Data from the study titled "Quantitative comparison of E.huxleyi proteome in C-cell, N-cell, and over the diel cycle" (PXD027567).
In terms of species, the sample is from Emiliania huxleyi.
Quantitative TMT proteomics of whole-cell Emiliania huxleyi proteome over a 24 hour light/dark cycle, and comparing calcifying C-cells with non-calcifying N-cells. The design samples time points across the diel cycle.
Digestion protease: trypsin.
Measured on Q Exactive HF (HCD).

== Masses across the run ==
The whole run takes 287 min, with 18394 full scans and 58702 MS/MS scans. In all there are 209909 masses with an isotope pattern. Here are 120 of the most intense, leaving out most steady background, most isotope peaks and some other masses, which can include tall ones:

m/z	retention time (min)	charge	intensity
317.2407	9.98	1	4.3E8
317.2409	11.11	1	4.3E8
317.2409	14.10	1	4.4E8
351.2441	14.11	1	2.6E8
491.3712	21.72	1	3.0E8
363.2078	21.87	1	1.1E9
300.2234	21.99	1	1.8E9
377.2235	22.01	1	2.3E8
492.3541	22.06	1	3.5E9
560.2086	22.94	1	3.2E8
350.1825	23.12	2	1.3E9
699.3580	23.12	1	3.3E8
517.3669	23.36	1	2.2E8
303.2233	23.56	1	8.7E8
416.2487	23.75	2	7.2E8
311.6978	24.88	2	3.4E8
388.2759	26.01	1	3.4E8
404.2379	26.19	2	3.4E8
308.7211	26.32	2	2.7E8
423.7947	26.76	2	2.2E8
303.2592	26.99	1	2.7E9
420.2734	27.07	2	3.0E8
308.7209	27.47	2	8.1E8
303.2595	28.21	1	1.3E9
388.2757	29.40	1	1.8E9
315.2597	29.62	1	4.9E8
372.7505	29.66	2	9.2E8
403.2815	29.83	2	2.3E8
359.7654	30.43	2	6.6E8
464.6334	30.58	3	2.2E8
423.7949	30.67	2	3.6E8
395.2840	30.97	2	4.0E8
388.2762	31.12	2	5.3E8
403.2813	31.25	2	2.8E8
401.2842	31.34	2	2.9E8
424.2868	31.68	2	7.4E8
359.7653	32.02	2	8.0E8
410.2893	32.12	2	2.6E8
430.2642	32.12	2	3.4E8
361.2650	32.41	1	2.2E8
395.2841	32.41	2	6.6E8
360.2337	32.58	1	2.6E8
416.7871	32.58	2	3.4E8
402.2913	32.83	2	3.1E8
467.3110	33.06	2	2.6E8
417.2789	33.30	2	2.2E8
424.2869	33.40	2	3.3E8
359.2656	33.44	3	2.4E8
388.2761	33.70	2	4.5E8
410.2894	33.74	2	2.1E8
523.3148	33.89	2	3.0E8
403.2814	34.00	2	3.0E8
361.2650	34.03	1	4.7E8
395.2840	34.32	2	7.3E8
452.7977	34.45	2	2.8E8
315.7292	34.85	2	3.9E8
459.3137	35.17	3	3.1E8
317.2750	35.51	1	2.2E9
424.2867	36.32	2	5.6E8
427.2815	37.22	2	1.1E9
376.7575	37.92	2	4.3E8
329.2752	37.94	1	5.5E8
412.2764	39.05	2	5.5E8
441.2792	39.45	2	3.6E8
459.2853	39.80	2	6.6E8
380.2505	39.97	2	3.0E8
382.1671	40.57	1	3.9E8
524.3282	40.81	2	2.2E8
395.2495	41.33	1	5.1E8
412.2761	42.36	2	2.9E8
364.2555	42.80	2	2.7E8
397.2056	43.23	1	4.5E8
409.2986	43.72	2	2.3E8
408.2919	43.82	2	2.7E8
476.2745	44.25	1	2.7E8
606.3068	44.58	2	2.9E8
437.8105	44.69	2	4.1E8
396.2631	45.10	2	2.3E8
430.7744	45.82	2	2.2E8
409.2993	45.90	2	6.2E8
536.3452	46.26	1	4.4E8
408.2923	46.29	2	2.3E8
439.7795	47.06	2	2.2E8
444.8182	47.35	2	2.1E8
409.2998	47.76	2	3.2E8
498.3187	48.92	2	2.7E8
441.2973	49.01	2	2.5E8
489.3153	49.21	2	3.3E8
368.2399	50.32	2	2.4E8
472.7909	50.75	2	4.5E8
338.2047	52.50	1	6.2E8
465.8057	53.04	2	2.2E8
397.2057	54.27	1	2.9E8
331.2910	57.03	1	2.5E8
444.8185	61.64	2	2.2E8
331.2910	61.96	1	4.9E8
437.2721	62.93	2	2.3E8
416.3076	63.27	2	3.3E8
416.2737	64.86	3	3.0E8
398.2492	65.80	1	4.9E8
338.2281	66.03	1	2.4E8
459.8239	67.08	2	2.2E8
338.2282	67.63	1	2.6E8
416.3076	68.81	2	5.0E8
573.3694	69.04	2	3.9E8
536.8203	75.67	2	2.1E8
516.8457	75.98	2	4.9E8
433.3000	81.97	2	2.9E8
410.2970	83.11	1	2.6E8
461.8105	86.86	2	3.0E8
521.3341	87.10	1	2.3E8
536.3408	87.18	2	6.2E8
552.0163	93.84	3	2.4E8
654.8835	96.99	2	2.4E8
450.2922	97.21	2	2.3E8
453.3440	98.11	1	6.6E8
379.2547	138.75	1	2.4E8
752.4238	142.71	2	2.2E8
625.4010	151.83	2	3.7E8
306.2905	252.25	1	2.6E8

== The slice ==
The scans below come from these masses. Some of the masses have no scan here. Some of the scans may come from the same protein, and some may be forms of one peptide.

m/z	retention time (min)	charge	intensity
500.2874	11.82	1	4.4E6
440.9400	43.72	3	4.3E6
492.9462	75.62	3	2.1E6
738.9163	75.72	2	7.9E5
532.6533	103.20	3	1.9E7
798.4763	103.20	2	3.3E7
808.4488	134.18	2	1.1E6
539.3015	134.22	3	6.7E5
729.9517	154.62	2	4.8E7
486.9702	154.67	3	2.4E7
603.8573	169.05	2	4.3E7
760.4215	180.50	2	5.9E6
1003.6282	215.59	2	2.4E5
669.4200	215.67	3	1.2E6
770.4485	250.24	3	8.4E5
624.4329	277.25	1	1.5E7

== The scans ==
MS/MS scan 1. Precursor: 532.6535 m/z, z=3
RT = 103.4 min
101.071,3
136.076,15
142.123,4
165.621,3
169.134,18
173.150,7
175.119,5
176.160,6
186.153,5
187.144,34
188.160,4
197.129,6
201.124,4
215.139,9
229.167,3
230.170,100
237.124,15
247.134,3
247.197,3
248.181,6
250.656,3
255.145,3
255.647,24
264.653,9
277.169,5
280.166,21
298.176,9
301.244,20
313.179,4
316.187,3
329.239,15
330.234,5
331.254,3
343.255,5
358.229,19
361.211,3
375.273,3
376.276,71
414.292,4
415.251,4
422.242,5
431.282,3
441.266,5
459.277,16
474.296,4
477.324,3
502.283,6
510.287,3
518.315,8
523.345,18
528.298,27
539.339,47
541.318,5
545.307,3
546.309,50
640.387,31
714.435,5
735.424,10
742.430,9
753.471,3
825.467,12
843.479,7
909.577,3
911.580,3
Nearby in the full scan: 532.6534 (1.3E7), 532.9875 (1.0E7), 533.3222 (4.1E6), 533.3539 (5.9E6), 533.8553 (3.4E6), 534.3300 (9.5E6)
Peptide matches:
1. [TMT6plex]-QTSPVTITYK[TMT6plex] [0.99]
Protein: Mitochondrial carrier protein (EHUX00137_LOCUS28050, A0A7S3SW60)
Peak identities:
Imm-Q	101.071
Imm-Y	136.076
int. PV-CO	169.134
int. TI-CO	187.144
int. PV	197.129
int. VT	201.124
int. TI	215.139
whole tag	230.170
int. PVT-H2O	280.166
int. PVT	298.176
int. TIT	316.187
a1	330.234
b1	358.229
y1	376.276
a2	431.282
b2-H2O	441.266
b2	459.277
a3	518.315
b3-H2O	528.298
y2	539.339
b3	546.309
y3	640.387
a5	714.435
b5	742.430
y4	753.471
b6-H2O	825.467
b6	843.479

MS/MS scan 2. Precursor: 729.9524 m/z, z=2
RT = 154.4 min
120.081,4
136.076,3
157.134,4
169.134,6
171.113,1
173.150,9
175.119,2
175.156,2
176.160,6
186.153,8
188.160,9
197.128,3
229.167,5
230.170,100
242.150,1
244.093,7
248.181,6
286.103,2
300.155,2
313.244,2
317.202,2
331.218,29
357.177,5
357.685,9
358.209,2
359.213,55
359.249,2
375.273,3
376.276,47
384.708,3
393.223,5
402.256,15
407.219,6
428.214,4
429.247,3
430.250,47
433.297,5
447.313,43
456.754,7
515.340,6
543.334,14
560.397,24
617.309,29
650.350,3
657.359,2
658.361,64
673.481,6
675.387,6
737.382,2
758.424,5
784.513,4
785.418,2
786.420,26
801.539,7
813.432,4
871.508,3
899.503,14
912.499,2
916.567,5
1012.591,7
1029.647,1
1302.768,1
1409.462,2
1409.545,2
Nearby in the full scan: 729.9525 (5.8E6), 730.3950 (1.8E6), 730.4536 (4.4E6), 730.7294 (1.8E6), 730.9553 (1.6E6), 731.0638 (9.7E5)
Peptide matches:
1. [TMT6plex]-EAIDQIIAK[TMT6plex] [0.99]
Protein: Mitochondrial carrier protein (EHUX00137_LOCUS28050, A0A7S3SW60)
Peak identities:
whole tag	230.170
int. QI	242.150
int. DQ	244.093
int. AID	300.155
a1	331.218
int. IDQ	357.177
b1	359.213
y1-NH3	359.249
y1	376.276
a2	402.256
int. AIDQ	428.214
b2	430.250
y2	447.313
a3	515.340
b3	543.334
y3	560.397
b4	658.361
y4	673.481
a5	758.424
y5-NH3	784.513
b5	786.420
y5	801.539
a6	871.508
b6	899.503
y6	916.567
b7	1012.591
y7	1029.647

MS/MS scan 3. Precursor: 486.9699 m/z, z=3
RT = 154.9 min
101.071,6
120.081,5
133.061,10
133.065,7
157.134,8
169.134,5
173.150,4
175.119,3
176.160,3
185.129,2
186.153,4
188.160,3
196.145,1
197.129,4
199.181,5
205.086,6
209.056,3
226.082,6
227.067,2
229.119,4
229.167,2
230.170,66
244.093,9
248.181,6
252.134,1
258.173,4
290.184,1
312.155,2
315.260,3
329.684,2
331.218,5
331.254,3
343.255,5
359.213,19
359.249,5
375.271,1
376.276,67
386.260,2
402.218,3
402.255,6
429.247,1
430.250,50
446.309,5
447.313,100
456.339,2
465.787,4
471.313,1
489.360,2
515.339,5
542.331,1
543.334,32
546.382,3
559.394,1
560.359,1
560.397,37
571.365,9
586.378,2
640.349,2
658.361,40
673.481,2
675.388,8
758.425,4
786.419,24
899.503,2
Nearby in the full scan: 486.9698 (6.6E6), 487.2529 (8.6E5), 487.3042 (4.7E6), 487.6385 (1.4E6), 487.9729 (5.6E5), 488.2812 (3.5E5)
Same neutral mass as scan 2, at another charge. Recurring here: that scan's b3, b4, b5, b6, y1, y2, y3 and y4.
Peptide matches:
1. [TMT6plex]-EAIDQIIAK[TMT6plex] [0.99]
Protein: Mitochondrial carrier protein (EHUX00137_LOCUS28050, A0A7S3SW60)
Peak identities:
Imm-Q	101.071
int. AI-CO	157.134
int. AI	185.129
int. ID	229.119
whole tag	230.170
int. DQ	244.093
a1	331.218
b1	359.213
y1-NH3	359.249
y1	376.276
a2	402.255
b2	430.250
y2	447.313
a3	515.339
y8-NH3++	542.331
b3	543.334
y3	560.397
b4-H2O	640.349
b4	658.361
y4	673.481
a5	758.425
b5	786.419
b6	899.503

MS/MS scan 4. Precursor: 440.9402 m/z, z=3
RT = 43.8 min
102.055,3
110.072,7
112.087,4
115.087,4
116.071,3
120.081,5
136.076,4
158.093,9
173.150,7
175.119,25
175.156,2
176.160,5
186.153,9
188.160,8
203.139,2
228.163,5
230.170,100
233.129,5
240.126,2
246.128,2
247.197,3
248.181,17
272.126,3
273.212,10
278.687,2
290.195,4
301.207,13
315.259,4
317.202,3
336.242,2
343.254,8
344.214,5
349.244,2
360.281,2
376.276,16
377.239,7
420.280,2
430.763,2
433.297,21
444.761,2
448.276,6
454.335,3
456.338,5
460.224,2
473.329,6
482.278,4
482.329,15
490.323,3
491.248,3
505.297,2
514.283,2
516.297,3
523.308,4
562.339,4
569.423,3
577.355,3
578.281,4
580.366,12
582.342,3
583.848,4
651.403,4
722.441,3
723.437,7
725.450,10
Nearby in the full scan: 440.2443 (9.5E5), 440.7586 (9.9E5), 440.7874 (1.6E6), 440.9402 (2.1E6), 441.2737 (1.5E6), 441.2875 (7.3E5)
Peptide matches:
1. [TMT6plex]-IRPYEGK[TMT6plex] [0.40]
2. [TMT6plex]-LRPYEGK[TMT6plex] [0.20]
The sequence fits with Ile and with Leu.
Peak identities for the first candidate:
Imm-E	102.055
Imm-R-NH3	112.087
Imm-Y	136.076
whole tag	230.170
b3-NH3++	290.195
a1	315.259
b1	343.254
y1	376.276
y2	433.297
b5++	444.761
b2-NH3	482.329
y3	562.339

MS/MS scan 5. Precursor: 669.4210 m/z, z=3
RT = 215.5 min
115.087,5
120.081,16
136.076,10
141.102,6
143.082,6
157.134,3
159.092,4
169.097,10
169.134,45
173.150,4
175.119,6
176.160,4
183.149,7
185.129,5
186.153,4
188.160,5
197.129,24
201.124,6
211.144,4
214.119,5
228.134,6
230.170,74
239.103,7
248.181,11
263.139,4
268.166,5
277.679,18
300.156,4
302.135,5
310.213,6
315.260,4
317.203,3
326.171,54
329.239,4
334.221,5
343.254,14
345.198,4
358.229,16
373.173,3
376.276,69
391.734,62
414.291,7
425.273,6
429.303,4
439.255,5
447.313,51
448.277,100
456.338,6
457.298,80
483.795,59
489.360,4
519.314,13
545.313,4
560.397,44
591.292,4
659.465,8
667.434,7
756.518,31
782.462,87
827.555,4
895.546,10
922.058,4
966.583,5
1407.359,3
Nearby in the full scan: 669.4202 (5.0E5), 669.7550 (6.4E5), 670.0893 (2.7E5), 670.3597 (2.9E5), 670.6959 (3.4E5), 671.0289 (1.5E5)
Peptide matches:
1. [TMT6plex]-QVPLDLAAAAAPVLAK[TMT6plex] [0.99]
Protein: eIF3a PCI domain-containing protein (EMIHUDRAFT_469452, R1EAG0)
Peak identities:
int. AAA	214.119
whole tag	230.170
int. APV	268.166
int. DLA	300.156
int. VPL	310.213
int. PLD	326.171
b1	358.229
y1	376.276
a2	429.303
int. PLDL	439.255
y2	447.313
b2	457.298
y3	560.397
y4	659.465
b4	667.434
y5	756.518
b5	782.462
y6	827.555
b6	895.546
b7	966.583

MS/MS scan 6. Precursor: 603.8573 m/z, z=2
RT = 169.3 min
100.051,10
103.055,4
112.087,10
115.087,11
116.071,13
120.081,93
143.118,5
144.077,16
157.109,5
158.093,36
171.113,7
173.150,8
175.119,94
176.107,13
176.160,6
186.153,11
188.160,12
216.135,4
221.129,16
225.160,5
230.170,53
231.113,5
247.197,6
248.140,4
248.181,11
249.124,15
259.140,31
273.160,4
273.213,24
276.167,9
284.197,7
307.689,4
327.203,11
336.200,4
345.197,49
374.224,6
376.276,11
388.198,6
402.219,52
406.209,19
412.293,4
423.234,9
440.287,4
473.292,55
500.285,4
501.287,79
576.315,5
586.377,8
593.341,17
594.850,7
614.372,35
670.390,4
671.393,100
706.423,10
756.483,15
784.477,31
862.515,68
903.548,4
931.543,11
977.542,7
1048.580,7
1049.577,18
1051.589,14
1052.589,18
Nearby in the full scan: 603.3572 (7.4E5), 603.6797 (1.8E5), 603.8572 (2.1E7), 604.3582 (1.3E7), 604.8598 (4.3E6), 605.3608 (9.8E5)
Peptide matches:
1. [TMT6plex]-DGVIGLFTR [0.99]
Protein: Mitochondrial carrier protein (EHUX00137_LOCUS28050, A0A7S3SW60)
Peak identities:
Imm-R-NH3	112.087
Imm-F	120.081
int. IG-CO	143.118
y1-H2O	157.109
y1-NH3	158.093
int. IG	171.113
y1	175.119
int. FT-CO	221.129
whole tag	230.170
int. FT-H2O	231.113
int. FT	249.124
y2-NH3	259.140
y2	276.167
int. IGL	284.197
int. GVIG	327.203
b1	345.197
a2	374.224
b2	402.219
y3-NH3	406.209
y3	423.234
a3	473.292
b3	501.287
y5-NH3	576.315
a4	586.377
y5	593.341
precursor-H2O++	594.850
b4	614.372
b5	671.393
y6	706.423
a6	756.483
b6	784.477
y8	862.515
a7	903.548
b7	931.543

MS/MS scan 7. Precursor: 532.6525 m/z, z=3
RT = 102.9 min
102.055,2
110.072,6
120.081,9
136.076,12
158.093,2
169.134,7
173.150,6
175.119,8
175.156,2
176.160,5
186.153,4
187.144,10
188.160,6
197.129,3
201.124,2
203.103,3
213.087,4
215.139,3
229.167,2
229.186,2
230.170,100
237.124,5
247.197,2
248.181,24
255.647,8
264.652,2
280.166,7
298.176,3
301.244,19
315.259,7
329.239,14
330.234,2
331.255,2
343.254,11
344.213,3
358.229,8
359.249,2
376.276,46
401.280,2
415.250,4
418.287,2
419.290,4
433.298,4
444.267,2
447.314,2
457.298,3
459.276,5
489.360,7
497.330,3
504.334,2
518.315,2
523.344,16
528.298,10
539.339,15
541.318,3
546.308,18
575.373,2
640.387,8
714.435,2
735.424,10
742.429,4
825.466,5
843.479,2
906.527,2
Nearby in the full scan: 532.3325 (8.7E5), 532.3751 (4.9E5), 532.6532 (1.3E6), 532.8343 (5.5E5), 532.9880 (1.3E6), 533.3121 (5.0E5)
Same precursor as scan 1. Recurring here: that scan's b1, b2, b3, b5, b6, y1, y2 and y3.
Peptide matches:
1. [TMT6plex]-QTSPVTITYK[TMT6plex] [0.99]
Protein: Mitochondrial carrier protein (EHUX00137_LOCUS28050, A0A7S3SW60)
Peak identities:
Imm-Y	136.076
whole tag	230.170
int. PVT-H2O	280.166
int. PVT	298.176
a1	330.234
b1	358.229
y1-NH3	359.249
y1	376.276
b2	459.276
a3	518.315
b3-H2O	528.298
y2	539.339
b3	546.308
y3	640.387
a5	714.435
b5	742.429
b6-H2O	825.466
b6	843.479

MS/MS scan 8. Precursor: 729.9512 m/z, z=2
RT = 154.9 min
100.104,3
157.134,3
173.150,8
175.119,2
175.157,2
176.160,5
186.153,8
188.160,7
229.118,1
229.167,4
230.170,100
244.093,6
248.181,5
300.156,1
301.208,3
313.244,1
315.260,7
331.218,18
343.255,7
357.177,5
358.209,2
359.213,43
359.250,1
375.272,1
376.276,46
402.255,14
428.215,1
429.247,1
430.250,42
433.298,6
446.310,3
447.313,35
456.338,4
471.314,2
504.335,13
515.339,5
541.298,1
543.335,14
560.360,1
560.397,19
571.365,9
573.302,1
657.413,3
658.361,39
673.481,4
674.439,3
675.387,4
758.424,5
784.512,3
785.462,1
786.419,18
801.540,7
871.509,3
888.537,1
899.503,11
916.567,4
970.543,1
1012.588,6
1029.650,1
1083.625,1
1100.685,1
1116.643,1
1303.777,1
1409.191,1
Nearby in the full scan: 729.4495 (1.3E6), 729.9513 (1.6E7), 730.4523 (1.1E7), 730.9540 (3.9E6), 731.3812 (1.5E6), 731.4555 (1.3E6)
The same neutral mass as scan 3, at another charge and at about the same time. Recurring here: scan 3's b3, b4, b5, b6, y1, y2, y3 and y4.
Peptide matches:
1. [TMT6plex]-EAIDQIIAK[TMT6plex] [0.99]
Protein: Mitochondrial carrier protein (EHUX00137_LOCUS28050, A0A7S3SW60)
Peak identities:
int. ID	229.118
whole tag	230.170
int. DQ	244.093
int. AID	300.156
a1	331.218
int. IDQ	357.177
b1	359.213
y1-NH3	359.250
y1	376.276
a2	402.255
int. AIDQ	428.215
b2	430.250
y2	447.313
a3	515.339
b3	543.335
y3	560.397
b4	658.361
y4	673.481
a5	758.424
y5-NH3	784.512
b5	786.419
y5	801.540
a6	871.509
b6	899.503
y6	916.567
b7	1012.588
y7	1029.650
b8	1083.625
y8	1100.685

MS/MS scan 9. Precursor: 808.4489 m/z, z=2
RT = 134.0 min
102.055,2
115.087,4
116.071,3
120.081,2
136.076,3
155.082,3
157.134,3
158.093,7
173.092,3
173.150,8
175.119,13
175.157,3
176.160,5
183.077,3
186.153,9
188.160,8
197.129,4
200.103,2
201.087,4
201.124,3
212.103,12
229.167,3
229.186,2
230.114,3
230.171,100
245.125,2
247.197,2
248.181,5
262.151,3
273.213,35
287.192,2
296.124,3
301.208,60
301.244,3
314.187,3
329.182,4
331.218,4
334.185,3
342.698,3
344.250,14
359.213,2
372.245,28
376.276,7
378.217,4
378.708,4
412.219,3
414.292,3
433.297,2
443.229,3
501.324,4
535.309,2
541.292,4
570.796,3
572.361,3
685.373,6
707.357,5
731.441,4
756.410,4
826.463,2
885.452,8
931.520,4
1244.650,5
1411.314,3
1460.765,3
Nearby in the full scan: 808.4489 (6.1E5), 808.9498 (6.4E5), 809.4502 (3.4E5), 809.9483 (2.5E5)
Peptide matches:
1. [TMT6plex]-AAPSEAELTALASR [0.99]
Protein: eIF3a PCI domain-containing protein (EMIHUDRAFT_469452, R1EAG0)
Peak identities:
Imm-E	102.055
int. TA-H2O	155.082
y1-NH3	158.093
int. TA	173.092
y1	175.119
int. EA-H2O	183.077
int. EA	201.087
whole tag	230.171
y2-NH3	245.125
y2	262.151
a1	273.213
b1	301.208
a2	344.250
b2	372.245
b5	685.373
y7	731.441
b6	756.410
b7	885.452
y9	931.520
y12	1244.650

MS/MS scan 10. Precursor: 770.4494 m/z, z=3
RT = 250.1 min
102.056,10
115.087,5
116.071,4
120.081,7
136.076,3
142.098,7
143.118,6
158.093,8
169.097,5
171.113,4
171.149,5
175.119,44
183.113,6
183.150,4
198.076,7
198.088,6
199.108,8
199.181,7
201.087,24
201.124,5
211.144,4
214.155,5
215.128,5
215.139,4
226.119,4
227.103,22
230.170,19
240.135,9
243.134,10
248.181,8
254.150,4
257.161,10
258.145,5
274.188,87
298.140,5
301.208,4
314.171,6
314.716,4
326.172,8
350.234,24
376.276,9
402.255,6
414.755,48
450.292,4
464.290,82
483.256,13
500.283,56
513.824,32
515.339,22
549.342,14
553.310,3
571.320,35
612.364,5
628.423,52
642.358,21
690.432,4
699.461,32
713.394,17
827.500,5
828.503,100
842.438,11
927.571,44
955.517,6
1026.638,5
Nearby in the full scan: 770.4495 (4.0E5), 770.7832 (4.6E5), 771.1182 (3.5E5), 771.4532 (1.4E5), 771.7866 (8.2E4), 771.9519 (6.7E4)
Peptide matches:
1. [TMT6plex]-ATLLAEVVASGLLEAAAPEVR [0.99]
Protein: eIF3a PCI domain-containing protein (EMIHUDRAFT_469452, R1EAG0)
Peak identities:
Imm-E	102.056
int. VA-CO	143.118
y1-NH3	158.093
int. AP	169.097
int. VA	171.113
y1	175.119
int. PE-CO	199.108
int. AE	201.087
int. TL	215.139
int. PE	227.103
whole tag	230.170
int. AAP	240.135
int. LE	243.134
y2-NH3	257.161
int. VAS	258.145
y2	274.188
int. APE	298.140
b1	301.208
int. LAE	314.171
int. PEV	326.172
b2	402.255
y4-NH3	483.256
y4	500.283
b3	515.339
y5-H2O	553.310
y5	571.320
b4	628.423
y6	642.358
b5	699.461
y7	713.394
b6	828.503
y8	842.438
b7	927.571
y9	955.517
b8	1026.638

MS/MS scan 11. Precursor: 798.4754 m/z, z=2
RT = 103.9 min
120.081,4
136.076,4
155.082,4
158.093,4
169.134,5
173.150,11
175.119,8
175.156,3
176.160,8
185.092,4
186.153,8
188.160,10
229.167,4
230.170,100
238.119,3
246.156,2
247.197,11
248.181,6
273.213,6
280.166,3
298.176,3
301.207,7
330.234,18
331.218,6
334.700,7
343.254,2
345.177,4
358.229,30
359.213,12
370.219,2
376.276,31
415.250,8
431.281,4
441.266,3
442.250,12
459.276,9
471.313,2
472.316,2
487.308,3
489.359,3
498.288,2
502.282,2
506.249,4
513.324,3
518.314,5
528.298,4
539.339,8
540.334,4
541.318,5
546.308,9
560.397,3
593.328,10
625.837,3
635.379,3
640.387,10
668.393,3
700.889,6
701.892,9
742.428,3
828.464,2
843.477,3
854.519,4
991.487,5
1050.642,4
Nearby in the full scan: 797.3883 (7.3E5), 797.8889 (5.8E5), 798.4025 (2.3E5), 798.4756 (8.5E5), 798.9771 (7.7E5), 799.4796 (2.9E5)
Same neutral mass as scan 7, in a different charge state. Recurring here: that scan's b1, b2, b3, b5, b6, y1, y2 and y3.
Peptide matches:
1. [TMT6plex]-QTSPVTITYK[TMT6plex] [0.99]
Protein: Mitochondrial carrier protein (EHUX00137_LOCUS28050, A0A7S3SW60)
Peak identities:
Imm-Y	136.076
whole tag	230.170
int. PVT-H2O	280.166
int. PVT	298.176
a1	330.234
b1	358.229
y1	376.276
a2	431.281
b2-H2O	441.266
b2-NH3	442.250
b2	459.276
a3	518.314
b3-H2O	528.298
y2	539.339
b3	546.308
y3	640.387
b5	742.428
b6	843.477
y5	854.519
y7	1050.642

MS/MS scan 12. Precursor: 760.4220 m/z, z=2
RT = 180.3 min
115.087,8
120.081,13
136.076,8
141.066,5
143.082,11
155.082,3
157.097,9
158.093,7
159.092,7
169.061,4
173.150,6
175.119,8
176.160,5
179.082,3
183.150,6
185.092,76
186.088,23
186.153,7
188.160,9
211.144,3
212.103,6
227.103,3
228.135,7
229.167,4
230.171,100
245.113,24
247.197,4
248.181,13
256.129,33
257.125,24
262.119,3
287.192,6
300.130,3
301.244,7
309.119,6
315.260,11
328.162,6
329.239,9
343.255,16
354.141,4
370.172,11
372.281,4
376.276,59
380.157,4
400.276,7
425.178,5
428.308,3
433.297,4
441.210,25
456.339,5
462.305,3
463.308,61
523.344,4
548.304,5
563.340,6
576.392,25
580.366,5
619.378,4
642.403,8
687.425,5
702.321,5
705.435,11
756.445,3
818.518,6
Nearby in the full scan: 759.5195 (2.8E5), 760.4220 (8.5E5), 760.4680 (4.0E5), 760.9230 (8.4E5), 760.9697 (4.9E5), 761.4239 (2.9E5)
Peptide matches:
1. [Acetyl]-AAANANFLEISK[TMT6plex] [0.99]
Protein: Nuclear transport factor 2 (EHUX00137_LOCUS25950, A0A7S3STN2)
Peak identities:
int. AA-CO	115.087
Imm-F	120.081
int. AA	143.082
a2	157.097
int. AN-CO	158.093
b2	185.092
int. AN	186.088
a3	228.135
whole tag	230.171
b3	256.129
int. AAN	257.125
int. NF	262.119
int. NAN	300.130
int. AANA	328.162
b4	370.172
y1	376.276
b5	441.210
y2	463.308
y3	576.392
y4-H2O	687.425
b7	702.321
y4	705.435
y5	818.518

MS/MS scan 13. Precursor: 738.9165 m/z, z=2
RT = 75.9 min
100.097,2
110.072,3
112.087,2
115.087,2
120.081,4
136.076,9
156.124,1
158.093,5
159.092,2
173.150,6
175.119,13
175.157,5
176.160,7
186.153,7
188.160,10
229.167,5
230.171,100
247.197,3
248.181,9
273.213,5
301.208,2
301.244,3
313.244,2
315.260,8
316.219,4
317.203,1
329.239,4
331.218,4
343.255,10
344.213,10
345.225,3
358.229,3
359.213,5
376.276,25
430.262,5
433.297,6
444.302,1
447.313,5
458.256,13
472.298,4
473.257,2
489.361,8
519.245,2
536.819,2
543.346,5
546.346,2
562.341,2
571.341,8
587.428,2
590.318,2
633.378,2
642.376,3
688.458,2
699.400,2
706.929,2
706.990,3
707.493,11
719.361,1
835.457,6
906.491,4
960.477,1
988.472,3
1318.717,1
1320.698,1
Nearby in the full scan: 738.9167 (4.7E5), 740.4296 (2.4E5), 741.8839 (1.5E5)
Peptide matches:
1. [TMT6plex]-NNLAGC[Carbamidomethyl]ELK[TMT6plex] [0.99]
Protein: Uncharacterized protein (EMIHUDRAFT_465658, R1BEP5)
Peak identities:
whole tag	230.171
a1	316.219
b1	344.213
y1	376.276
a2	430.262
b2	458.256
y2	489.361
a3	543.346
b3	571.341
b4	642.376
b5	699.400
y5	835.457
y6	906.491
a7	960.477
b7	988.472

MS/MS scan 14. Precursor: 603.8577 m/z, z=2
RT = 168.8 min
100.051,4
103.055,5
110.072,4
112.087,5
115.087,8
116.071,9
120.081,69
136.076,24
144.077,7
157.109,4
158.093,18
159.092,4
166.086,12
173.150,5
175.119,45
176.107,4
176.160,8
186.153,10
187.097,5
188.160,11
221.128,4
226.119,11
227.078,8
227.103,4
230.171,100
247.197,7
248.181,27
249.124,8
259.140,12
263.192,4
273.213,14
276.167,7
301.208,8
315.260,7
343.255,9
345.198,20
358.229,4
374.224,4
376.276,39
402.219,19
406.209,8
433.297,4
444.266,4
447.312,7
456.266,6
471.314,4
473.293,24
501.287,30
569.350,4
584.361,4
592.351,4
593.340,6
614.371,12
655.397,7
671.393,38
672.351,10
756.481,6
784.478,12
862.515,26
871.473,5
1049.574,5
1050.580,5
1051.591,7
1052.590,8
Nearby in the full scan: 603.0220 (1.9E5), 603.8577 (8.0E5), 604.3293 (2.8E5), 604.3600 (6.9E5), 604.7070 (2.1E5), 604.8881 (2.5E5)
The same precursor as scan 6. Recurring here: scan 6's b3, b4, b5, b6, y1, y2, y5 and y8.
Peptide matches:
1. [TMT6plex]-DGVIGLFTR [0.99]
Protein: Mitochondrial carrier protein (EHUX00137_LOCUS28050, A0A7S3SW60)
Peak identities:
Imm-R-NH3	112.087
Imm-F	120.081
y1-H2O	157.109
y1-NH3	158.093
y1	175.119
int. FT-CO	221.128
whole tag	230.171
int. FT	249.124
y2-NH3	259.140
y2	276.167
b1	345.198
a2	374.224
b2	402.219
y3-NH3	406.209
a3	473.293
b3	501.287
y5	593.340
b4	614.371
b5	671.393
a6	756.481
b6	784.478
y8	862.515

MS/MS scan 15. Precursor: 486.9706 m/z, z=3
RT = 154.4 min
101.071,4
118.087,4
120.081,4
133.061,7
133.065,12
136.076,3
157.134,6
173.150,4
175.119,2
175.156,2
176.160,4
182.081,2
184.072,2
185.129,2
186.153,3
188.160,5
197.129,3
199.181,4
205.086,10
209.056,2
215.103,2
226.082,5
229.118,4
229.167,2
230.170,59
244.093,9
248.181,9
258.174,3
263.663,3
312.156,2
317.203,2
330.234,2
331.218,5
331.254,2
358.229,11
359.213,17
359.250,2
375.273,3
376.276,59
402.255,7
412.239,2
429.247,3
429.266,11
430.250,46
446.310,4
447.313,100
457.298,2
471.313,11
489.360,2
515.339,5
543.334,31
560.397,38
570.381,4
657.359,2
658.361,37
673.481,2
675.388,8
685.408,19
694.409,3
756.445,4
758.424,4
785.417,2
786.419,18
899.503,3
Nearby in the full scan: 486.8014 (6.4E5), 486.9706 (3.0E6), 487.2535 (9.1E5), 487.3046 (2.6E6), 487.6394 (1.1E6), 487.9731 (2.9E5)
Same neutral mass as scan 2, in a different charge state and at about the same time. Shared peaks include scan 2's b3, b4, b5, b6, y1, y2, y3 and y4.
Peptide matches:
1. [TMT6plex]-EAIDQIIAK[TMT6plex] [0.99]
Protein: Mitochondrial carrier protein (EHUX00137_LOCUS28050, A0A7S3SW60)
Peak identities:
Imm-Q	101.071
int. AI-CO	157.134
int. AI	185.129
int. ID	229.118
whole tag	230.170
int. DQ	244.093
a1	331.218
b1	359.213
y1-NH3	359.250
y1	376.276
a2	402.255
b2-H2O	412.239
b2	430.250
y2	447.313
b3	543.334
y3	560.397
b4	658.361
y4	673.481
a5	758.424
b5	786.419
b6	899.503

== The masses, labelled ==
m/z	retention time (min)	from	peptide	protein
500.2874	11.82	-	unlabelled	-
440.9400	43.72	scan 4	[TMT6plex]-IRPYEGK[TMT6plex] (only a guess)	-
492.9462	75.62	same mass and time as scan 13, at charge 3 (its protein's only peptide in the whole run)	[TMT6plex]-NNLAGC[Carbamidomethyl]ELK[TMT6plex]	Uncharacterized protein (R1BEP5) (rests on one peptide)
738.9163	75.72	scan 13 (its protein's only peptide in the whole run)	[TMT6plex]-NNLAGC[Carbamidomethyl]ELK[TMT6plex]	Uncharacterized protein (R1BEP5) (rests on one peptide)
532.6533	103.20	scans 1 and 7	[TMT6plex]-QTSPVTITYK[TMT6plex]	Mitochondrial carrier protein (A0A7S3SW60)
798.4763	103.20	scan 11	[TMT6plex]-QTSPVTITYK[TMT6plex]	Mitochondrial carrier protein (A0A7S3SW60)
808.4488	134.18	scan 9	[TMT6plex]-AAPSEAELTALASR	eIF3a PCI domain-containing protein (R1EAG0)
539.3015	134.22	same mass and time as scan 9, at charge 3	[TMT6plex]-AAPSEAELTALASR	eIF3a PCI domain-containing protein (R1EAG0)
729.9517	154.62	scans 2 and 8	[TMT6plex]-EAIDQIIAK[TMT6plex]	Mitochondrial carrier protein (A0A7S3SW60)
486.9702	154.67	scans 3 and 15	[TMT6plex]-EAIDQIIAK[TMT6plex]	Mitochondrial carrier protein (A0A7S3SW60)
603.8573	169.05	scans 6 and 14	[TMT6plex]-DGVIGLFTR	Mitochondrial carrier protein (A0A7S3SW60)
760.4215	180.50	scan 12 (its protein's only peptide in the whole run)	[Acetyl]-AAANANFLEISK[TMT6plex]	Nuclear transport factor 2 (A0A7S3STN2) (rests on one peptide)
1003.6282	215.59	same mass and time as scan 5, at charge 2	[TMT6plex]-QVPLDLAAAAAPVLAK[TMT6plex]	eIF3a PCI domain-containing protein (R1EAG0)
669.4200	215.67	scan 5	[TMT6plex]-QVPLDLAAAAAPVLAK[TMT6plex]	eIF3a PCI domain-containing protein (R1EAG0)
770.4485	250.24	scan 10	[TMT6plex]-ATLLAEVVASGLLEAAAPEVR	eIF3a PCI domain-containing protein (R1EAG0)
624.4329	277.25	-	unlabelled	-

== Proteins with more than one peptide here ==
- Scans 1, 2, 3, 6, 7, 8, 11, 14 and 15: 3 peptides of Mitochondrial carrier protein (EHUX00137_LOCUS28050, A0A7S3SW60). These scans cover residues 326-353 of its 381 residues.
- Scans 5, 9 and 10: 3 peptides of eIF3a PCI domain-containing protein (EMIHUDRAFT_469452, R1EAG0). These scans cover residues 453-466, 511-531 and 541-556 of its 1255 residues.